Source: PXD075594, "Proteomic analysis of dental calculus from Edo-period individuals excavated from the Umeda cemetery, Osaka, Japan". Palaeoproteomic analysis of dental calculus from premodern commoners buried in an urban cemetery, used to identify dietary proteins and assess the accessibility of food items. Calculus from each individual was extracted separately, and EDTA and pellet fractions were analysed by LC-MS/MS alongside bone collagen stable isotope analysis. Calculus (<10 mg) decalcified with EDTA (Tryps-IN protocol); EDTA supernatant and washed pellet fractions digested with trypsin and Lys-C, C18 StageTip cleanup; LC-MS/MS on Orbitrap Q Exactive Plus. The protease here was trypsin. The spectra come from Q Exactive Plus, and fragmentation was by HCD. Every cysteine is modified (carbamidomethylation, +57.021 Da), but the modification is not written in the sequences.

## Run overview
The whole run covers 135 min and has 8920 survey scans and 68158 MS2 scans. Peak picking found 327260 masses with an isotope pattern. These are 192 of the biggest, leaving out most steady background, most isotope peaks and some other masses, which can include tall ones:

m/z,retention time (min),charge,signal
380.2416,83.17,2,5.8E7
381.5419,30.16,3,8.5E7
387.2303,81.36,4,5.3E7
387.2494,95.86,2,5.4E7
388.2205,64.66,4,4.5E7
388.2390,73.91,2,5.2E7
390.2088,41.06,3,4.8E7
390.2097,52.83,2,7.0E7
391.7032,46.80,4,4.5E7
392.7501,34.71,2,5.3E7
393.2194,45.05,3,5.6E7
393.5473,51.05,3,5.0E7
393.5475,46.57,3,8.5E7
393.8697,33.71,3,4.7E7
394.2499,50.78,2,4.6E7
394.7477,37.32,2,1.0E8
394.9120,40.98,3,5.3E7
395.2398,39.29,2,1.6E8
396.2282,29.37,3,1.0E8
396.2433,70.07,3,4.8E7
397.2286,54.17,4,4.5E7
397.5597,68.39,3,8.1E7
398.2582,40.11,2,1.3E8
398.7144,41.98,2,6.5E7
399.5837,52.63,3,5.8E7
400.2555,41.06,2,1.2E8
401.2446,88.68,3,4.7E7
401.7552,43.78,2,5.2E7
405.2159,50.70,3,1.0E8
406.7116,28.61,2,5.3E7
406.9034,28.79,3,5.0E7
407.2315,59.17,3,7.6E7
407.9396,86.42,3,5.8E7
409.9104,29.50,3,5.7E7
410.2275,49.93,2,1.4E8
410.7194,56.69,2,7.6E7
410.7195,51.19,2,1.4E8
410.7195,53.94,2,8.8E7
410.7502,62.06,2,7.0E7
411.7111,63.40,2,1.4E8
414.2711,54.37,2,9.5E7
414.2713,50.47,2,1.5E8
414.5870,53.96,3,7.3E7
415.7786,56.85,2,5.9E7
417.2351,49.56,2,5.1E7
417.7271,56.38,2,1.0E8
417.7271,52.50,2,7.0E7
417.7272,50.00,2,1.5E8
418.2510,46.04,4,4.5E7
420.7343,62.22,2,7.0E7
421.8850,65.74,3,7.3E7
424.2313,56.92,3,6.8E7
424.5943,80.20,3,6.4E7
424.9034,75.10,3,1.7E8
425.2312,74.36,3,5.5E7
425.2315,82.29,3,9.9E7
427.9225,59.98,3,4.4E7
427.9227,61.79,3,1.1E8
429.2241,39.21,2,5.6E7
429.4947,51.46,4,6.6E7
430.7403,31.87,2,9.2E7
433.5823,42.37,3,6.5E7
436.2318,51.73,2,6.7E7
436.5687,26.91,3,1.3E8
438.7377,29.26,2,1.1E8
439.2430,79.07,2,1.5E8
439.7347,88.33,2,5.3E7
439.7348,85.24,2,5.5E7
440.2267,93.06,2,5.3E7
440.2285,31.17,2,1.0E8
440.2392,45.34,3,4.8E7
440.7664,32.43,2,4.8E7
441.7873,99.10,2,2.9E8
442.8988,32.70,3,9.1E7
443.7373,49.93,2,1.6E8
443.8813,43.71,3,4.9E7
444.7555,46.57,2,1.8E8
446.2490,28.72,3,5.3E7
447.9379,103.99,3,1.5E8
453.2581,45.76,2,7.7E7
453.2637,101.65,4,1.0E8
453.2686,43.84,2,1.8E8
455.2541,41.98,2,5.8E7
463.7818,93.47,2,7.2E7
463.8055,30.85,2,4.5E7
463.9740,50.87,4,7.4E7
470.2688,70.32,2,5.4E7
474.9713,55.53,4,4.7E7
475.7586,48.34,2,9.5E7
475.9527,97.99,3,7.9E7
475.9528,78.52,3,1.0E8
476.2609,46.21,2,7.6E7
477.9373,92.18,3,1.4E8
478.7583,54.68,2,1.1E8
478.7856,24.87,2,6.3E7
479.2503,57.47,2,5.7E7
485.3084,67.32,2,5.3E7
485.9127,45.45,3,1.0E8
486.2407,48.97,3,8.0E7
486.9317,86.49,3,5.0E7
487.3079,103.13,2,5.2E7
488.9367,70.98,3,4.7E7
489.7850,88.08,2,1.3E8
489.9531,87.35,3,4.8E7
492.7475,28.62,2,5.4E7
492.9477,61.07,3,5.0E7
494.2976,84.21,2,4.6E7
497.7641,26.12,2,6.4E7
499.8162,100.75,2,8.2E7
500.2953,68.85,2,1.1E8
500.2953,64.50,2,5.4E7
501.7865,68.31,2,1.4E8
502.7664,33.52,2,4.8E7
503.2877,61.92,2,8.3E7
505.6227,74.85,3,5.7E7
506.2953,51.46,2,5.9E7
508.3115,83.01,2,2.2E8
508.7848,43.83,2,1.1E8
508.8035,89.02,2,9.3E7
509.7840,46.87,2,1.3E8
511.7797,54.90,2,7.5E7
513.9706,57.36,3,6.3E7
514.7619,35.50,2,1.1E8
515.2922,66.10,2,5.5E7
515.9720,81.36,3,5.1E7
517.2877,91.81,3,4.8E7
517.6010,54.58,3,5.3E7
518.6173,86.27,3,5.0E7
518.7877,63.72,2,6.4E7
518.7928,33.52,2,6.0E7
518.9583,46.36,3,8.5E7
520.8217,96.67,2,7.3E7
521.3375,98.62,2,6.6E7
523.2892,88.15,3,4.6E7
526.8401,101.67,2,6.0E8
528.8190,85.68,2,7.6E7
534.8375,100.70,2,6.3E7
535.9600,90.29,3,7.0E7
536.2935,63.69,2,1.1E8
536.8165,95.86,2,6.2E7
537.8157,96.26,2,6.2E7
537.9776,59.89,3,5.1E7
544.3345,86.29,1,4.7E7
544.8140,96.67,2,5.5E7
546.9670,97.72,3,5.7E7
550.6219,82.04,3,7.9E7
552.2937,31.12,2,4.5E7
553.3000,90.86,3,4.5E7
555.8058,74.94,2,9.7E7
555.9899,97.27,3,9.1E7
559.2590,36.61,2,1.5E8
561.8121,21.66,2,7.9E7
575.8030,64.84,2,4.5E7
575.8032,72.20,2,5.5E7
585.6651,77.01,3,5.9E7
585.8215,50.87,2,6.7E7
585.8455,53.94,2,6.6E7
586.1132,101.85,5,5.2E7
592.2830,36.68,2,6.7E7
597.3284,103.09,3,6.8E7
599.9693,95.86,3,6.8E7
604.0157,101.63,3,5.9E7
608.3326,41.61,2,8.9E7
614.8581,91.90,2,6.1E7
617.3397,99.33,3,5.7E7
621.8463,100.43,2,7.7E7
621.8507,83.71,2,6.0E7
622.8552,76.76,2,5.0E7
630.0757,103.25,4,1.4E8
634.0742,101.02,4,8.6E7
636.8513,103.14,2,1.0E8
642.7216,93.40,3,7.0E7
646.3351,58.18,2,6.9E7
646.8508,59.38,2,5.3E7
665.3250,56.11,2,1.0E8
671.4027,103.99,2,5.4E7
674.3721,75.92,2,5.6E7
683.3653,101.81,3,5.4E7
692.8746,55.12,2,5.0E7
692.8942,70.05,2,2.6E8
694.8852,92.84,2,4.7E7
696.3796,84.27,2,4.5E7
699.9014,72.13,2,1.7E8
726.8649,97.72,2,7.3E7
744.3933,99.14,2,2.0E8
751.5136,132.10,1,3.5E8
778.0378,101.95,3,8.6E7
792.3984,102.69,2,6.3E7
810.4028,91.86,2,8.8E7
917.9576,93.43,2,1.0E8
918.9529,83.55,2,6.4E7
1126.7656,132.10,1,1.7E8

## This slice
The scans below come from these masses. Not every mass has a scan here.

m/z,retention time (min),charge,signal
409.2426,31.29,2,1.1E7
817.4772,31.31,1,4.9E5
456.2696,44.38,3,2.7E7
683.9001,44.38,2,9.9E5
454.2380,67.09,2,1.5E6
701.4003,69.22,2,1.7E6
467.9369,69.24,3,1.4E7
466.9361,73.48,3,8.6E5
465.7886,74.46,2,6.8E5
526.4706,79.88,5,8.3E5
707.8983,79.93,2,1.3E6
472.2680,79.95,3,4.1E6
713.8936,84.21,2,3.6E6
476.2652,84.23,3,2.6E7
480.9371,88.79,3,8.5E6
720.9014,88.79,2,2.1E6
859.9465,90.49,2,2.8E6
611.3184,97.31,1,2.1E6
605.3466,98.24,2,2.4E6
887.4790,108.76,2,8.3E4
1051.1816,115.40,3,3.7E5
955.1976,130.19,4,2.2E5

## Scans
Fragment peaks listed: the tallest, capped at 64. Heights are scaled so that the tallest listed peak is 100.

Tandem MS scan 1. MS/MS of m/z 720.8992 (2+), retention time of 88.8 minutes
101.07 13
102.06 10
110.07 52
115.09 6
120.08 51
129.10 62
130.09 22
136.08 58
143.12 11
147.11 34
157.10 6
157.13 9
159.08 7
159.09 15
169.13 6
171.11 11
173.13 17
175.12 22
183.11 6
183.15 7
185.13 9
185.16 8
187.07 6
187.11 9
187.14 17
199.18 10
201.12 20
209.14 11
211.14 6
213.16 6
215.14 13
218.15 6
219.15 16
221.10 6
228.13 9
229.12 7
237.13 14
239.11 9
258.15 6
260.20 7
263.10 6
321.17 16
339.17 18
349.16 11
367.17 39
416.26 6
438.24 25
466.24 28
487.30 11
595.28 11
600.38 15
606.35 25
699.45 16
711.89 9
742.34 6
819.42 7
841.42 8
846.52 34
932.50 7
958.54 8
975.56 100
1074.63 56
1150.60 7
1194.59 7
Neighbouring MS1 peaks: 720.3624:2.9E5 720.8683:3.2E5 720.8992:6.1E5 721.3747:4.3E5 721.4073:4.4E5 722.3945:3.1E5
Peak assignments: no assignments
ID: none found

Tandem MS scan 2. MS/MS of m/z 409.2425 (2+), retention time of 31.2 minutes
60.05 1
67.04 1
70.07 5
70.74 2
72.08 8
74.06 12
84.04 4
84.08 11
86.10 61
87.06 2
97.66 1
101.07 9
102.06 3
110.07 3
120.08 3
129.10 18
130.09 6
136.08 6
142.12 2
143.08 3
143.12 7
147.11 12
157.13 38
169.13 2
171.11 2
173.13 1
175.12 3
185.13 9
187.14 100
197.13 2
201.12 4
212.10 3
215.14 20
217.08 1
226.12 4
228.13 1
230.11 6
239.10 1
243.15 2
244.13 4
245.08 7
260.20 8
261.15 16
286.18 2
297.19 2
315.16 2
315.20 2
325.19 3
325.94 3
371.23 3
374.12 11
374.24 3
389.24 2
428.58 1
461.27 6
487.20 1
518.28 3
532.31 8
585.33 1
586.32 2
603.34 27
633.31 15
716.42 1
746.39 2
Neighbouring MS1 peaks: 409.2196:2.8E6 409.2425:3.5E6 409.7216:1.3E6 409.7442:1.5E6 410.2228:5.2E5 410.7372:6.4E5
Peak assignments: 187.14 is a2, 86.10 is imm(L/I), 157.13 is int. LA-CO, 603.34 is y6, 215.14 is b2, 129.10 is y1-H2O, 261.15 is y2, 147.11 is y1, 74.06 is a1, 84.08 is imm(K-NH3), 185.13 is int. LA, 532.31 is y5, 461.27 is y4, 230.11 is int. AAS, 130.09 is y1-NH3, 244.13 is y2-NH3, 201.12 is int. SL, 374.24 is y3, 212.10 is int. AAS-H2O, 143.08 is int. AA, 197.13 is b2-H2O, 286.18 is b3, 87.06 is imm(N), 586.32 is y6-NH3, 315.16 is int. SLN, 243.15 is y2-H2O, 173.13 is int. SL-CO, 585.33 is y6-H2O, 60.05 is imm(S), 228.13 is int. LN
ID: TLAASLNK
Reliability: 99%

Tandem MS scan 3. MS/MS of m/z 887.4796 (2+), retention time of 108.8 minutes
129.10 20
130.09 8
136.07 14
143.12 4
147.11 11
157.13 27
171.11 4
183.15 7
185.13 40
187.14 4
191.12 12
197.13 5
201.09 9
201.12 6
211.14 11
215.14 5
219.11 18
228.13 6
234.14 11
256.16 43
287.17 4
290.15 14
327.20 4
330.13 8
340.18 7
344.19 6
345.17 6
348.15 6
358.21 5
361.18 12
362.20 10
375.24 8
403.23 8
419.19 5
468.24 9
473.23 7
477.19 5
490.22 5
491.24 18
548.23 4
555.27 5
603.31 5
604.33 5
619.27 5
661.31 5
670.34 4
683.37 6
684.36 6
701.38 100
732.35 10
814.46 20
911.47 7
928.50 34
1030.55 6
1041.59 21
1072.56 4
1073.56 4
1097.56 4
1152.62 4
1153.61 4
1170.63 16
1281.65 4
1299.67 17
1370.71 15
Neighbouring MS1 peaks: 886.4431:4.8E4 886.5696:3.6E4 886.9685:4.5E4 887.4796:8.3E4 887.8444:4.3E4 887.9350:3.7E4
Peak assignments: 701.38 is y6, 256.16 is b3, 185.13 is b2, 928.50 is y8, 157.13 is a2, 1041.59 is y9, 129.10 is y1-H2O, 814.46 is y7, 491.24 is y4, 219.11 is int. AF, 1299.67 is y11, 1170.63 is y10, 1370.71 is y12, 290.15 is int. AFA, 191.12 is int. AF-CO, 234.14 is y2, 147.11 is y1, 211.14 is int. LP, 362.20 is y3, 732.35 is b7, 468.24 is int. PIEQ, 201.09 is int. AE, 330.13 is int. AEE, 375.24 is a4, 403.23 is b4, 130.09 is y1-NH3, 473.23 is y4-H2O, 183.15 is int. LP-CO, 340.18 is int. PIE, 911.47 is y8-NH3, 345.17 is y3-NH3, 348.15 is int. FAE, 228.13 is int. IN, 683.37 is y6-H2O, 344.19 is y3-H2O, 555.27 is int. PIEQS, 419.19 is int. AFAE, 477.19 is int. FAEE, 603.31 is b6, 604.33 is y5, 1073.56 is b10 iso1, 1152.62 is y10-H2O, 1072.56 is b10, 1281.65 is y11-H2O, 1153.61 is y10-NH3
ID: AIAFAEEINLPIEQSK via the M+1 peak
Reliability: 99%

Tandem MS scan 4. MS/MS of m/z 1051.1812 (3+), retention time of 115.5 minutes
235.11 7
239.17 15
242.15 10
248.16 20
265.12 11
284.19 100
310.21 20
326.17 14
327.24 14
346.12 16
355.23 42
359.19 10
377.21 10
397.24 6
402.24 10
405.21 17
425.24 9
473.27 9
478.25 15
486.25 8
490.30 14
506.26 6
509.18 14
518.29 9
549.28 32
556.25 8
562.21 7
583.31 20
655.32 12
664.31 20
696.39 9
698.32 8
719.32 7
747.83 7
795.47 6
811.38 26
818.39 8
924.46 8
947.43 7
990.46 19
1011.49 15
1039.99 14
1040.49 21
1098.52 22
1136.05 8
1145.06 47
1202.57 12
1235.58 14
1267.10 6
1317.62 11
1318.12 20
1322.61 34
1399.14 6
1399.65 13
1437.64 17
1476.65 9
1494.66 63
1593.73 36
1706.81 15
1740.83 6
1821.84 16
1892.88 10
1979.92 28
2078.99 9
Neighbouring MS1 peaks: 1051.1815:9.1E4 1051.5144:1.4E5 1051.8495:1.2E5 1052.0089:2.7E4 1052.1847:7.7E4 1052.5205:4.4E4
Peak assignments: 284.19 is b3, 1494.66 is y14, 1145.06 is y22(2+), 355.23 is b4, 1593.73 is y15, 1322.61 is y12, 549.28 is y5, 1979.92 is y19, 811.38 is y7, 1098.52 is y10, 1040.49 is y20(2+) iso1, 248.16 is y2, 1318.12 is y25(2+) iso1, 583.31 is int. PIVSAD, 664.31 is y6, 310.21 is int. PIV, 990.46 is y19(2+), 1437.64 is y13, 346.12 is int. TED, 1821.84 is y17, 478.25 is y4, 1706.81 is y16, 1011.49 is y9, 1039.99 is y20(2+), 490.30 is a5, 326.17 is int. DPI, 1235.58 is y11, 327.24 is a4, 509.18 is int. YTED, 1399.65 is y26(2+) iso1, 1202.57 is y23(2+), 265.12 is int. YT, 1317.62 is y25(2+), 1892.88 is y18, 359.19 is y3-H2O, 1476.65 is y14-H2O, 425.24 is int. DPIV, 518.29 is b5, 2078.99 is y20, 1136.05 is y22-H2O(2+), 924.46 is y8, 719.32 is y13(2+), 235.11 is int. AY, 747.83 is y14(2+), 1267.10 is y24(2+), 397.24 is int. PIVS, 1399.14 is y26(2+)
ID: GILAYTEDPIVSADIVGDSHSSIFDATETK
Reliability: 99%

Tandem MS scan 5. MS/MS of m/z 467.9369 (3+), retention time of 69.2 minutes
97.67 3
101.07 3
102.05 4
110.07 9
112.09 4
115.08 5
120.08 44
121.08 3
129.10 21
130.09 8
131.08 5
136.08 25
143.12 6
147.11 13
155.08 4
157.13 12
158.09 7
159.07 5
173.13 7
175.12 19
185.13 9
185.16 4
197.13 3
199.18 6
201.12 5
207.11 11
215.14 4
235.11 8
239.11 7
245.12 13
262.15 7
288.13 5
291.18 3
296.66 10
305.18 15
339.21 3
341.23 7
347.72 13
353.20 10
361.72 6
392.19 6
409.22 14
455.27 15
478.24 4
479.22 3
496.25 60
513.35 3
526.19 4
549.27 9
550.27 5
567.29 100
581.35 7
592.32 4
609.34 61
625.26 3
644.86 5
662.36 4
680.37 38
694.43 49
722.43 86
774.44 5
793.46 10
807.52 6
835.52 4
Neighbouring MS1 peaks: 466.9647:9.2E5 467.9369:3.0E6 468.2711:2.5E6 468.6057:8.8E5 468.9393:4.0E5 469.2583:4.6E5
Peak assignments: 567.29 is y5, 722.43 is b7, 609.34 is b6, 496.25 is y4, 694.43 is a7, 120.08 is imm(F), 680.37 is y6, 175.12 is y1, 305.18 is b6(2+), 455.27 is b4, 409.22 is y3, 245.12 is y2-NH3, 157.13 is a2, 207.11 is int. SF-CO, 793.46 is y7, 353.20 is b7-NH3(2+), 296.66 is b6-NH3(2+), 549.27 is y5-H2O, 185.13 is b2, 235.11 is int. SF, 341.23 is b3, 262.15 is y2, 158.09 is y1-NH3, 581.35 is a6, 392.19 is y3-NH3, 361.72 is b7(2+), 807.52 is a8, 644.86 is y12(2+), 131.08 is int. AS-CO, 159.07 is int. AS, 662.36 is y6-H2O, 112.09 is imm(R-NH3), 478.24 is y4-H2O, 835.52 is b8, 155.08 is int. PG, 592.32 is b6-NH3, 479.22 is y4-NH3, 121.08 is imm(F) iso1
ID: LARNPGLIASFSR
Reliability: 99%

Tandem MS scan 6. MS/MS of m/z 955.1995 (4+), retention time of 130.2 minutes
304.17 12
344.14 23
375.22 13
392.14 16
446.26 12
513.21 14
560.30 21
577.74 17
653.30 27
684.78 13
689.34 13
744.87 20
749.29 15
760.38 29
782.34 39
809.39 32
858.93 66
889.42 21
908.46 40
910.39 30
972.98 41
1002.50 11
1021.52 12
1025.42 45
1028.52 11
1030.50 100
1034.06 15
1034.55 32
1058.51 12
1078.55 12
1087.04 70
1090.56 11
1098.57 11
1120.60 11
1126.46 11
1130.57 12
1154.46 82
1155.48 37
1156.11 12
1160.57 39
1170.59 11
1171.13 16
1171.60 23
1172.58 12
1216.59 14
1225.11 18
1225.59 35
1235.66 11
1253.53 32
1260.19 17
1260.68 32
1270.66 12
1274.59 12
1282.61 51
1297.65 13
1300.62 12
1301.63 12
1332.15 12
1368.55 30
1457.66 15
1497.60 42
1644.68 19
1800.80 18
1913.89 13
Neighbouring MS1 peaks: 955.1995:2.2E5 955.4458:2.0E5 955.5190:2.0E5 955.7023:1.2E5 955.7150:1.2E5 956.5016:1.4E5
Peak assignments: 1030.50 is y18(2+), 1154.46 is b9, 1087.04 is y19(2+), 858.93 is y15(2+), 1282.61 is y22(2+), 1025.42 is b8, 1497.60 is b12, 972.98 is y17(2+), 908.46 is y16(2+), 1160.57 is y20(2+), 782.34 is b6, 1253.53 is b10, 809.39 is y14(2+), 910.39 is b7, 1368.55 is b11, 760.38 is y7, 653.30 is b5, 344.14 is int. DEV, 889.42 is y8, 560.30 is y5, 744.87 is y13(2+), 1644.68 is b13, 1225.11 is y21(2+), 577.74 is b9(2+), 392.14 is int. DEF, 749.29 is b12(2+), 1216.59 is y21-NH3(2+), 513.21 is b8(2+), 375.22 is y3, 689.34 is y6, 684.78 is b11(2+), 304.17 is b2, 1130.57 is y10, 1332.15 is y23(2+), 446.26 is y4, 1002.50 is y9
ID: FREGYEQDEVDEFLDEVVEAMRQLEAENADLK via the M+1 peak
Reliability: 99%

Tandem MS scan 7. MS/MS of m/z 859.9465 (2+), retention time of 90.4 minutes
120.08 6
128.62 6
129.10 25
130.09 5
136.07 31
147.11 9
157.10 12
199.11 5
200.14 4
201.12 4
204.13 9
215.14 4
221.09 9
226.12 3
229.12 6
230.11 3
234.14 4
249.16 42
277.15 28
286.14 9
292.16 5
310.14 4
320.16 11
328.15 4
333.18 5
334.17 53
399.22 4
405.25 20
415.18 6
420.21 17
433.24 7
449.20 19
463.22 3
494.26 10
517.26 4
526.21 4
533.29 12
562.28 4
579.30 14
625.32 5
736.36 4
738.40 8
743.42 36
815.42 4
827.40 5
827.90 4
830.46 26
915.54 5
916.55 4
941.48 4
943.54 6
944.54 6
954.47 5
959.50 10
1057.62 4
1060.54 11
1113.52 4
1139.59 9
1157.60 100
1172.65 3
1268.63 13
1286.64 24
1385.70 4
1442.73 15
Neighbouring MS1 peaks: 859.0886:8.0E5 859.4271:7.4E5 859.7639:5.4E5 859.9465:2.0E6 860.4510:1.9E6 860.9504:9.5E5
Peak assignments: 1157.60 is y11, 334.17 is b3, 249.16 is a2, 743.42 is y7, 136.07 is imm(Y), 277.15 is b2, 830.46 is y8, 129.10 is y1-H2O, 1286.64 is y12, 405.25 is a4, 449.20 is int. YGVE, 420.21 is y4, 1442.73 is y14, 579.30 is y11(2+), 1268.63 is y12-H2O, 157.10 is int. GV, 533.29 is y5, 320.16 is int. YGV, 1060.54 is y10, 959.50 is y9, 286.14 is int. GVE, 204.13 is y2, 147.11 is y1, 1139.59 is y11-H2O, 221.09 is int. YG, 433.24 is b4, 229.12 is int. VE, 415.18 is int. PTES, 130.09 is y1-NH3, 199.11 is int. PT, 333.18 is y3, 625.32 is int. PTESPL, 201.12 is int. LS, 562.28 is b5, 310.14 is int. EPT-H2O, 328.15 is int. EPT, 941.48 is y9-H2O, 1385.70 is y13
ID: IYGVEPTESPLLSEGK
Reliability: 99%

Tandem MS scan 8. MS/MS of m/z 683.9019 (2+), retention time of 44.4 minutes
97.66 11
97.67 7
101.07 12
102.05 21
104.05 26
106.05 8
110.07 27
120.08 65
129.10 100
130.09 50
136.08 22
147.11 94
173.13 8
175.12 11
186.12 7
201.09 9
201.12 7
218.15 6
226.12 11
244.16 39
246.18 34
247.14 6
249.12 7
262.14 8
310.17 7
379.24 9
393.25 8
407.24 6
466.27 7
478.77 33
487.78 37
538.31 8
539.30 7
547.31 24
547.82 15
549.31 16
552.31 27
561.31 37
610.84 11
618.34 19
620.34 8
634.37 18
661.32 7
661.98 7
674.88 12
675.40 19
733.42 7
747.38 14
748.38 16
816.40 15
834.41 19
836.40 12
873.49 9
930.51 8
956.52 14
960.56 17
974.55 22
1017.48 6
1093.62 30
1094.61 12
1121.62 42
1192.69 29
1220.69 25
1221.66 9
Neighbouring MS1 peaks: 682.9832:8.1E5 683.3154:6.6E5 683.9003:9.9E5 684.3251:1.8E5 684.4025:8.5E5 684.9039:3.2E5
Peak assignments: 129.10 is a2, 147.11 is y1, 120.08 is imm(F), 130.09 is y1-NH3, 1121.62 is b11, 487.78 is b10(2+), 561.31 is b11(2+), 246.18 is y2, 478.77 is b10-H2O(2+), 1093.62 is a11, 1192.69 is y11-H2O, 110.07 is imm(H), 552.31 is b11-H2O(2+), 1220.69 is b12, 974.55 is b10, 675.40 is precursor-NH3(2+), 634.37 is b6, 960.56 is y9, 549.31 is y10(2+), 956.52 is b10-H2O, 674.88 is precursor-H2O(2+), 610.84 is b12(2+), 379.24 is a4, 873.49 is b9, 393.25 is y3, 733.42 is y7, 249.12 is int. TF, 310.17 is y6-NH3(2+), 407.24 is b4, 247.14 is int. FV
ID: VGLHARPAATFVK
Reliability: 99%

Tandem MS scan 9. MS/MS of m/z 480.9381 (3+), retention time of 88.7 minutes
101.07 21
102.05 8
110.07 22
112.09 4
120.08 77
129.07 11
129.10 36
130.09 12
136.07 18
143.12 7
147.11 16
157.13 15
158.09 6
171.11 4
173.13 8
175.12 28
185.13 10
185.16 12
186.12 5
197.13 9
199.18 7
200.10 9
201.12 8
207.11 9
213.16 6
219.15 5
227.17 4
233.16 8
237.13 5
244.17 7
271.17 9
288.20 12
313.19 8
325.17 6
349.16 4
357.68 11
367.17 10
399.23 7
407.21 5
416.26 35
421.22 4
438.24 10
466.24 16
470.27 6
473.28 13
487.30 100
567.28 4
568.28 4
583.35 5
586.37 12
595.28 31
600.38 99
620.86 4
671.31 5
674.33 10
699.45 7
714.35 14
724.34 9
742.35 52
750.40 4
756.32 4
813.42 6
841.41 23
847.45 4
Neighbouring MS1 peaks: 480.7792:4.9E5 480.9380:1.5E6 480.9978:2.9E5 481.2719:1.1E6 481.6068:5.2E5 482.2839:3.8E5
Peak assignments: no assignments
ID: unassigned

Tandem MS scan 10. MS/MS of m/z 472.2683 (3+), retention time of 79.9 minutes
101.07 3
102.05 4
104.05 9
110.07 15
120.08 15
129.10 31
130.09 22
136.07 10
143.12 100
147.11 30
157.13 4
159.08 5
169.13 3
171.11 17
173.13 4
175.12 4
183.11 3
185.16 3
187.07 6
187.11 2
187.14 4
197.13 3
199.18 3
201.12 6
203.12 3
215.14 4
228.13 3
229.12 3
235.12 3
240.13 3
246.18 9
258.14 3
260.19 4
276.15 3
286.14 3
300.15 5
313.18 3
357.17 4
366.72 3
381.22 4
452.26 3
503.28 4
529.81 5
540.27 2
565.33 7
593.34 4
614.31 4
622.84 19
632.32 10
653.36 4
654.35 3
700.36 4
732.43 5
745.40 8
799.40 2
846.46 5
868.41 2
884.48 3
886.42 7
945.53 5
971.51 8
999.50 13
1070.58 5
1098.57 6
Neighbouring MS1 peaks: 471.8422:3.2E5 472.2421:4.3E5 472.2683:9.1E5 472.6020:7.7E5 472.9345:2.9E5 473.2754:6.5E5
Peak assignments: 143.12 is a2, 129.10 is y1-H2O, 147.11 is y1, 130.09 is y1-NH3, 622.84 is y11(2+), 171.11 is b2, 246.18 is y2, 565.33 is y10(2+), 187.07 is int. DA, 201.12 is int. SI, 945.53 is y8, 159.08 is int. DA-CO, 529.81 is y9(2+), 300.15 is int. IDA, 846.46 is y7, 102.05 is imm(E), 357.17 is b4, 215.14 is y4-NH3(2+), 173.13 is int. SI-CO, 286.14 is b3, 258.14 is a3, 229.12 is int. ID, 183.11 is int. SI-H2O
ID: GIDALVDRESIVK
Reliability: 99%

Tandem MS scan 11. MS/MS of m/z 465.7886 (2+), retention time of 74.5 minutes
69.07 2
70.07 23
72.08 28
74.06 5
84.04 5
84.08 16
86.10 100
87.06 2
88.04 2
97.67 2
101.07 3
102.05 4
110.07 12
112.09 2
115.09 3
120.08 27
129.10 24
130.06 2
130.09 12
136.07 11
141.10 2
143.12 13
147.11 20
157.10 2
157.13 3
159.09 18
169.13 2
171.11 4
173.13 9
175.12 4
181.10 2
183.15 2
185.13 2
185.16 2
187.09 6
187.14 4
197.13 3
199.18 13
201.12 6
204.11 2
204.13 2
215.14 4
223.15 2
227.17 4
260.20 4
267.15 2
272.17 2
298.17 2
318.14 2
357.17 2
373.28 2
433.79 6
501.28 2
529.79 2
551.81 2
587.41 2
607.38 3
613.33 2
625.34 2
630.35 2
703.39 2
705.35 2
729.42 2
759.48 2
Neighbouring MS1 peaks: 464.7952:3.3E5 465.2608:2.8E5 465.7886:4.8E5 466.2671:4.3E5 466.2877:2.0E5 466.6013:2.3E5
Peak assignments: 86.10 is imm(L/I), 72.08 is imm(V), 129.10 is y1-H2O, 70.07 is imm(P), 147.11 is y1, 84.08 is imm(K-NH3), 199.18 is int. IL-CO, 130.09 is y1-NH3, 173.13 is int. VT-CO, 201.12 is int. VT, 433.79 is precursor-CH4SO(2+), 74.06 is imm(T), 260.20 is y2, 187.14 is int. TI-CO, 215.14 is int. TI, 227.17 is int. IL, 197.13 is int. PV, 607.38 is b6-CH4SO, 373.28 is y3, 587.41 is y5, 298.17 is int. PVT, 181.10 is b2-CH4SO, 169.13 is int. PV-CO
ID: M[+15.9949]PVTILLK
Reliability: 95%

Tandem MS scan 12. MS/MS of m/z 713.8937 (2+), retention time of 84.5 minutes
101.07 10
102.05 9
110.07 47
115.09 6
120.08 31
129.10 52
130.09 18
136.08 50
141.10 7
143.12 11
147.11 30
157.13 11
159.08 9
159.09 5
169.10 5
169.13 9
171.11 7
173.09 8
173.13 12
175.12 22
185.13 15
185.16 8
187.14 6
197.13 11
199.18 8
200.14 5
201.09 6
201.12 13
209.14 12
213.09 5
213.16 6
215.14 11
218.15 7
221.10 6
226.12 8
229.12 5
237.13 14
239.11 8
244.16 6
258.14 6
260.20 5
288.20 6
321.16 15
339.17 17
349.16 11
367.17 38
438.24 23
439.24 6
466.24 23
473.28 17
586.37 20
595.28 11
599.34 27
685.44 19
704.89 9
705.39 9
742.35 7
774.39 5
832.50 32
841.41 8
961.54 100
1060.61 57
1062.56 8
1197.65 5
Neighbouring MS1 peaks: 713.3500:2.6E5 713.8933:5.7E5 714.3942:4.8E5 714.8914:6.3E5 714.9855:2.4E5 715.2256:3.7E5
Peak assignments: 961.54 is y8, 1060.61 is y9, 110.07 is imm(H), 367.17 is b4, 832.50 is y7, 120.08 is imm(F), 599.34 is y10(2+), 466.24 is b5, 438.24 is a5, 175.12 is y1, 586.37 is y5, 685.44 is y6, 473.28 is y4, 339.17 is a4, 237.13 is int. HV, 201.12 is int. VE-CO, 209.14 is int. HV-CO, 595.28 is b6, 349.16 is b4-H2O, 143.12 is int. LG-CO, 101.07 is a2, 102.05 is imm(E), 159.08 is int. GT, 705.39 is precursor-H2O(2+) iso1, 704.89 is precursor-H2O(2+), 185.16 is int. VL-CO, 841.41 is b8, 239.11 is int. TH, 742.35 is b7, 171.11 is int. LG, 213.16 is int. VL, 288.20 is y2, 221.10 is int. TH-H2O, 229.12 is int. VE
ID: AGTHVEFVLGQIR
Reliability: 99%

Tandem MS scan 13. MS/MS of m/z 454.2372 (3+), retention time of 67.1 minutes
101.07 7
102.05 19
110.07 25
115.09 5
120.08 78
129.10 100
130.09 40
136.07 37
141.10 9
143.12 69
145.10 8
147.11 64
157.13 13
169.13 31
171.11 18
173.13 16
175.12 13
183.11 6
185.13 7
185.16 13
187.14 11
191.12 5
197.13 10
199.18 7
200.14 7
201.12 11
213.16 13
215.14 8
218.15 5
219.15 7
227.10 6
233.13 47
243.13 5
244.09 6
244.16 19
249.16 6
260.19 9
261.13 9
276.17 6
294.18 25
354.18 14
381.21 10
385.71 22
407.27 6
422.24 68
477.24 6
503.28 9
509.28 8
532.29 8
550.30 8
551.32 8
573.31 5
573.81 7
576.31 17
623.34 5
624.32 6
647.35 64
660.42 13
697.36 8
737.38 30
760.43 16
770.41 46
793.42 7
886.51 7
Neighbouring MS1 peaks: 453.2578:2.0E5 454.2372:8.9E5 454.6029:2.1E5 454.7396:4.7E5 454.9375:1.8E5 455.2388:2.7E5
Peak assignments: no assignments
ID: no reliable match

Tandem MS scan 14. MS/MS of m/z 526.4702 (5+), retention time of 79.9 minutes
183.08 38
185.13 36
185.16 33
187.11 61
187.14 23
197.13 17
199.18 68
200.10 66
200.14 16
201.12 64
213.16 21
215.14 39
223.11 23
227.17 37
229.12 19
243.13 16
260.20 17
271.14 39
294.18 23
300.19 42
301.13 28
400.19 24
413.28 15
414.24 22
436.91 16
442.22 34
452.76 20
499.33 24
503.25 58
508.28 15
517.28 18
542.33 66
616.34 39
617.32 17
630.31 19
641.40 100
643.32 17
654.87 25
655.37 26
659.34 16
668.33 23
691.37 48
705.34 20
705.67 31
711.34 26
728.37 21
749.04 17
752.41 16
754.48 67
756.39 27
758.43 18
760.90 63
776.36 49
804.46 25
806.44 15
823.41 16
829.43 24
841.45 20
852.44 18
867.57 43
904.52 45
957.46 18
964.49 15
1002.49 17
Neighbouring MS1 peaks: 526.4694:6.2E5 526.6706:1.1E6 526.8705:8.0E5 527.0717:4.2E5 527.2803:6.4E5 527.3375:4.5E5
Peak assignments: 200.10 is b2, 760.90 is y12(2+), 904.52 is y7, 271.14 is b3, 183.08 is b2-NH3, 711.34 is y17(3+), 655.37 is y10(2+) iso1, 654.87 is y10(2+), 829.43 is y13(2+), 668.33 is y16(3+), 452.76 is y7(2+), 630.31 is y15(3+), 517.28 is y8(2+), 749.04 is y18(3+), 659.34 is int. PLREY, 436.91 is y10(3+), 508.28 is y8-H2O(2+)
ID: AQAIIENCAHPDFKEPLREYVK
Reliability: 99%

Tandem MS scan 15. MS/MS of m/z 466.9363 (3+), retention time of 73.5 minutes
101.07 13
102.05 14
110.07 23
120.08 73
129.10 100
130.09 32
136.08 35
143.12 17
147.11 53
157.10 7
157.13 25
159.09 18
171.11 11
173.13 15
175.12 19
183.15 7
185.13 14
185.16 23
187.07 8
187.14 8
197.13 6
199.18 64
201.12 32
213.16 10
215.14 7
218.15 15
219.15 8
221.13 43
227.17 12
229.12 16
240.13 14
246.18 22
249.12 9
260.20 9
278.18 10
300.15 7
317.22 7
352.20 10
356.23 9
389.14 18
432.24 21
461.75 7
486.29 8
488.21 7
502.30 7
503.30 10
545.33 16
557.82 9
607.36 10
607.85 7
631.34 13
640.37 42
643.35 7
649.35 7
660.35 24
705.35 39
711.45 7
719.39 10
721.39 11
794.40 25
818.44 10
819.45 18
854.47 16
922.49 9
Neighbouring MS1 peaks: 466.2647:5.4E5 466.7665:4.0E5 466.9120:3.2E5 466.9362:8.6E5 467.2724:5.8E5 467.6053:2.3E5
Peak assignments: 129.10 is y1-H2O, 147.11 is y1, 640.37 is b6, 130.09 is y1-NH3, 157.13 is a2, 660.35 is y6, 246.18 is y2, 432.24 is y4, 545.33 is y5, 854.47 is b8, 185.13 is b2, 102.05 is imm(E), 300.15 is int. ELG, 643.35 is y12(2+)
ID: LARELGVDLGQ[+0.9840]VK
Reliability: 95%

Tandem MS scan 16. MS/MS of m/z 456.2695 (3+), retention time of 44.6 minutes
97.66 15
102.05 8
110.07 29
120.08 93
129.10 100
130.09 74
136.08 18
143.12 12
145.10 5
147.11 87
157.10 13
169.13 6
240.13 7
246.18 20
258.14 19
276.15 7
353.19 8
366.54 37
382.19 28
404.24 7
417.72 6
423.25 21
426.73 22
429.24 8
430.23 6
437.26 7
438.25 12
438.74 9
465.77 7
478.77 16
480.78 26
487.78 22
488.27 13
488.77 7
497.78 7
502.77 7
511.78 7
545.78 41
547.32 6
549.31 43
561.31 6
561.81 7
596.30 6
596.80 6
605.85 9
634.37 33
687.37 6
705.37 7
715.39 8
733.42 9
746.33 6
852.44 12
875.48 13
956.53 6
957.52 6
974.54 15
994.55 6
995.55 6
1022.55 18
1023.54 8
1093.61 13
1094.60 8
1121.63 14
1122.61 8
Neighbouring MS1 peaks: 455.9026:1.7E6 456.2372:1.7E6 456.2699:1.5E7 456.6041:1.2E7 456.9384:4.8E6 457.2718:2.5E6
The same neutral mass as scan 8, in a different charge state and at about the same time. Shared peaks include scan 8's b10, b10(2+), b11, b11(2+), y1, y2, y7 and y10(2+).
Peak assignments: 129.10 is a2, 120.08 is imm(F), 147.11 is y1, 130.09 is y1-NH3, 549.31 is y10(2+), 366.54 is y10(3+), 634.37 is b6, 110.07 is imm(H), 480.78 is y9(2+), 487.78 is b10(2+), 423.25 is y12(3+), 246.18 is y2, 478.77 is b10-H2O(2+), 974.54 is b10, 1121.63 is b11, 157.10 is b2, 605.85 is y11(2+), 733.42 is y7, 240.13 is int. PAA, 561.81 is b11(2+) iso1, 437.26 is b9(2+), 404.24 is y11(3+), 957.52 is b10-NH3, 956.53 is b10-H2O, 561.31 is b11(2+), 547.32 is y5-H2O
ID: VGLHARPAATFVK
Reliability: 99%

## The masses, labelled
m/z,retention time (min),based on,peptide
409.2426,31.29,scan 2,TLAASLNK
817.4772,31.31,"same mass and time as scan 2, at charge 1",TLAASLNK
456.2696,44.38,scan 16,VGLHARPAATFVK
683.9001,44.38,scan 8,VGLHARPAATFVK
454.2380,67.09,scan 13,unlabelled
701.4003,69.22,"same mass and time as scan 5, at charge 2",LARNPGLIASFSR
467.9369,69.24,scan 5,LARNPGLIASFSR
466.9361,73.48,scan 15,LARELGVDLGQ[+0.9840]VK
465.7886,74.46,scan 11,M[+15.9949]PVTILLK
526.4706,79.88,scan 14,AQAIIENCAHPDFKEPLREYVK
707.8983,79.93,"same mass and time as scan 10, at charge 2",GIDALVDRESIVK
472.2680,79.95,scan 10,GIDALVDRESIVK
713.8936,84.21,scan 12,AGTHVEFVLGQIR
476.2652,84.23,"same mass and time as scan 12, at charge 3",AGTHVEFVLGQIR
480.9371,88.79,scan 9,unlabelled
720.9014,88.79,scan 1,unlabelled
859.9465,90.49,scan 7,IYGVEPTESPLLSEGK
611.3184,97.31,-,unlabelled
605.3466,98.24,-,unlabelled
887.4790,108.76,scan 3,AIAFAEEINLPIEQSK via the M+1 peak
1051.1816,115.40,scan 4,GILAYTEDPIVSADIVGDSHSSIFDATETK
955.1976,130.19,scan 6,FREGYEQDEVDEFLDEVVEAMRQLEAENADLK via the M+1 peak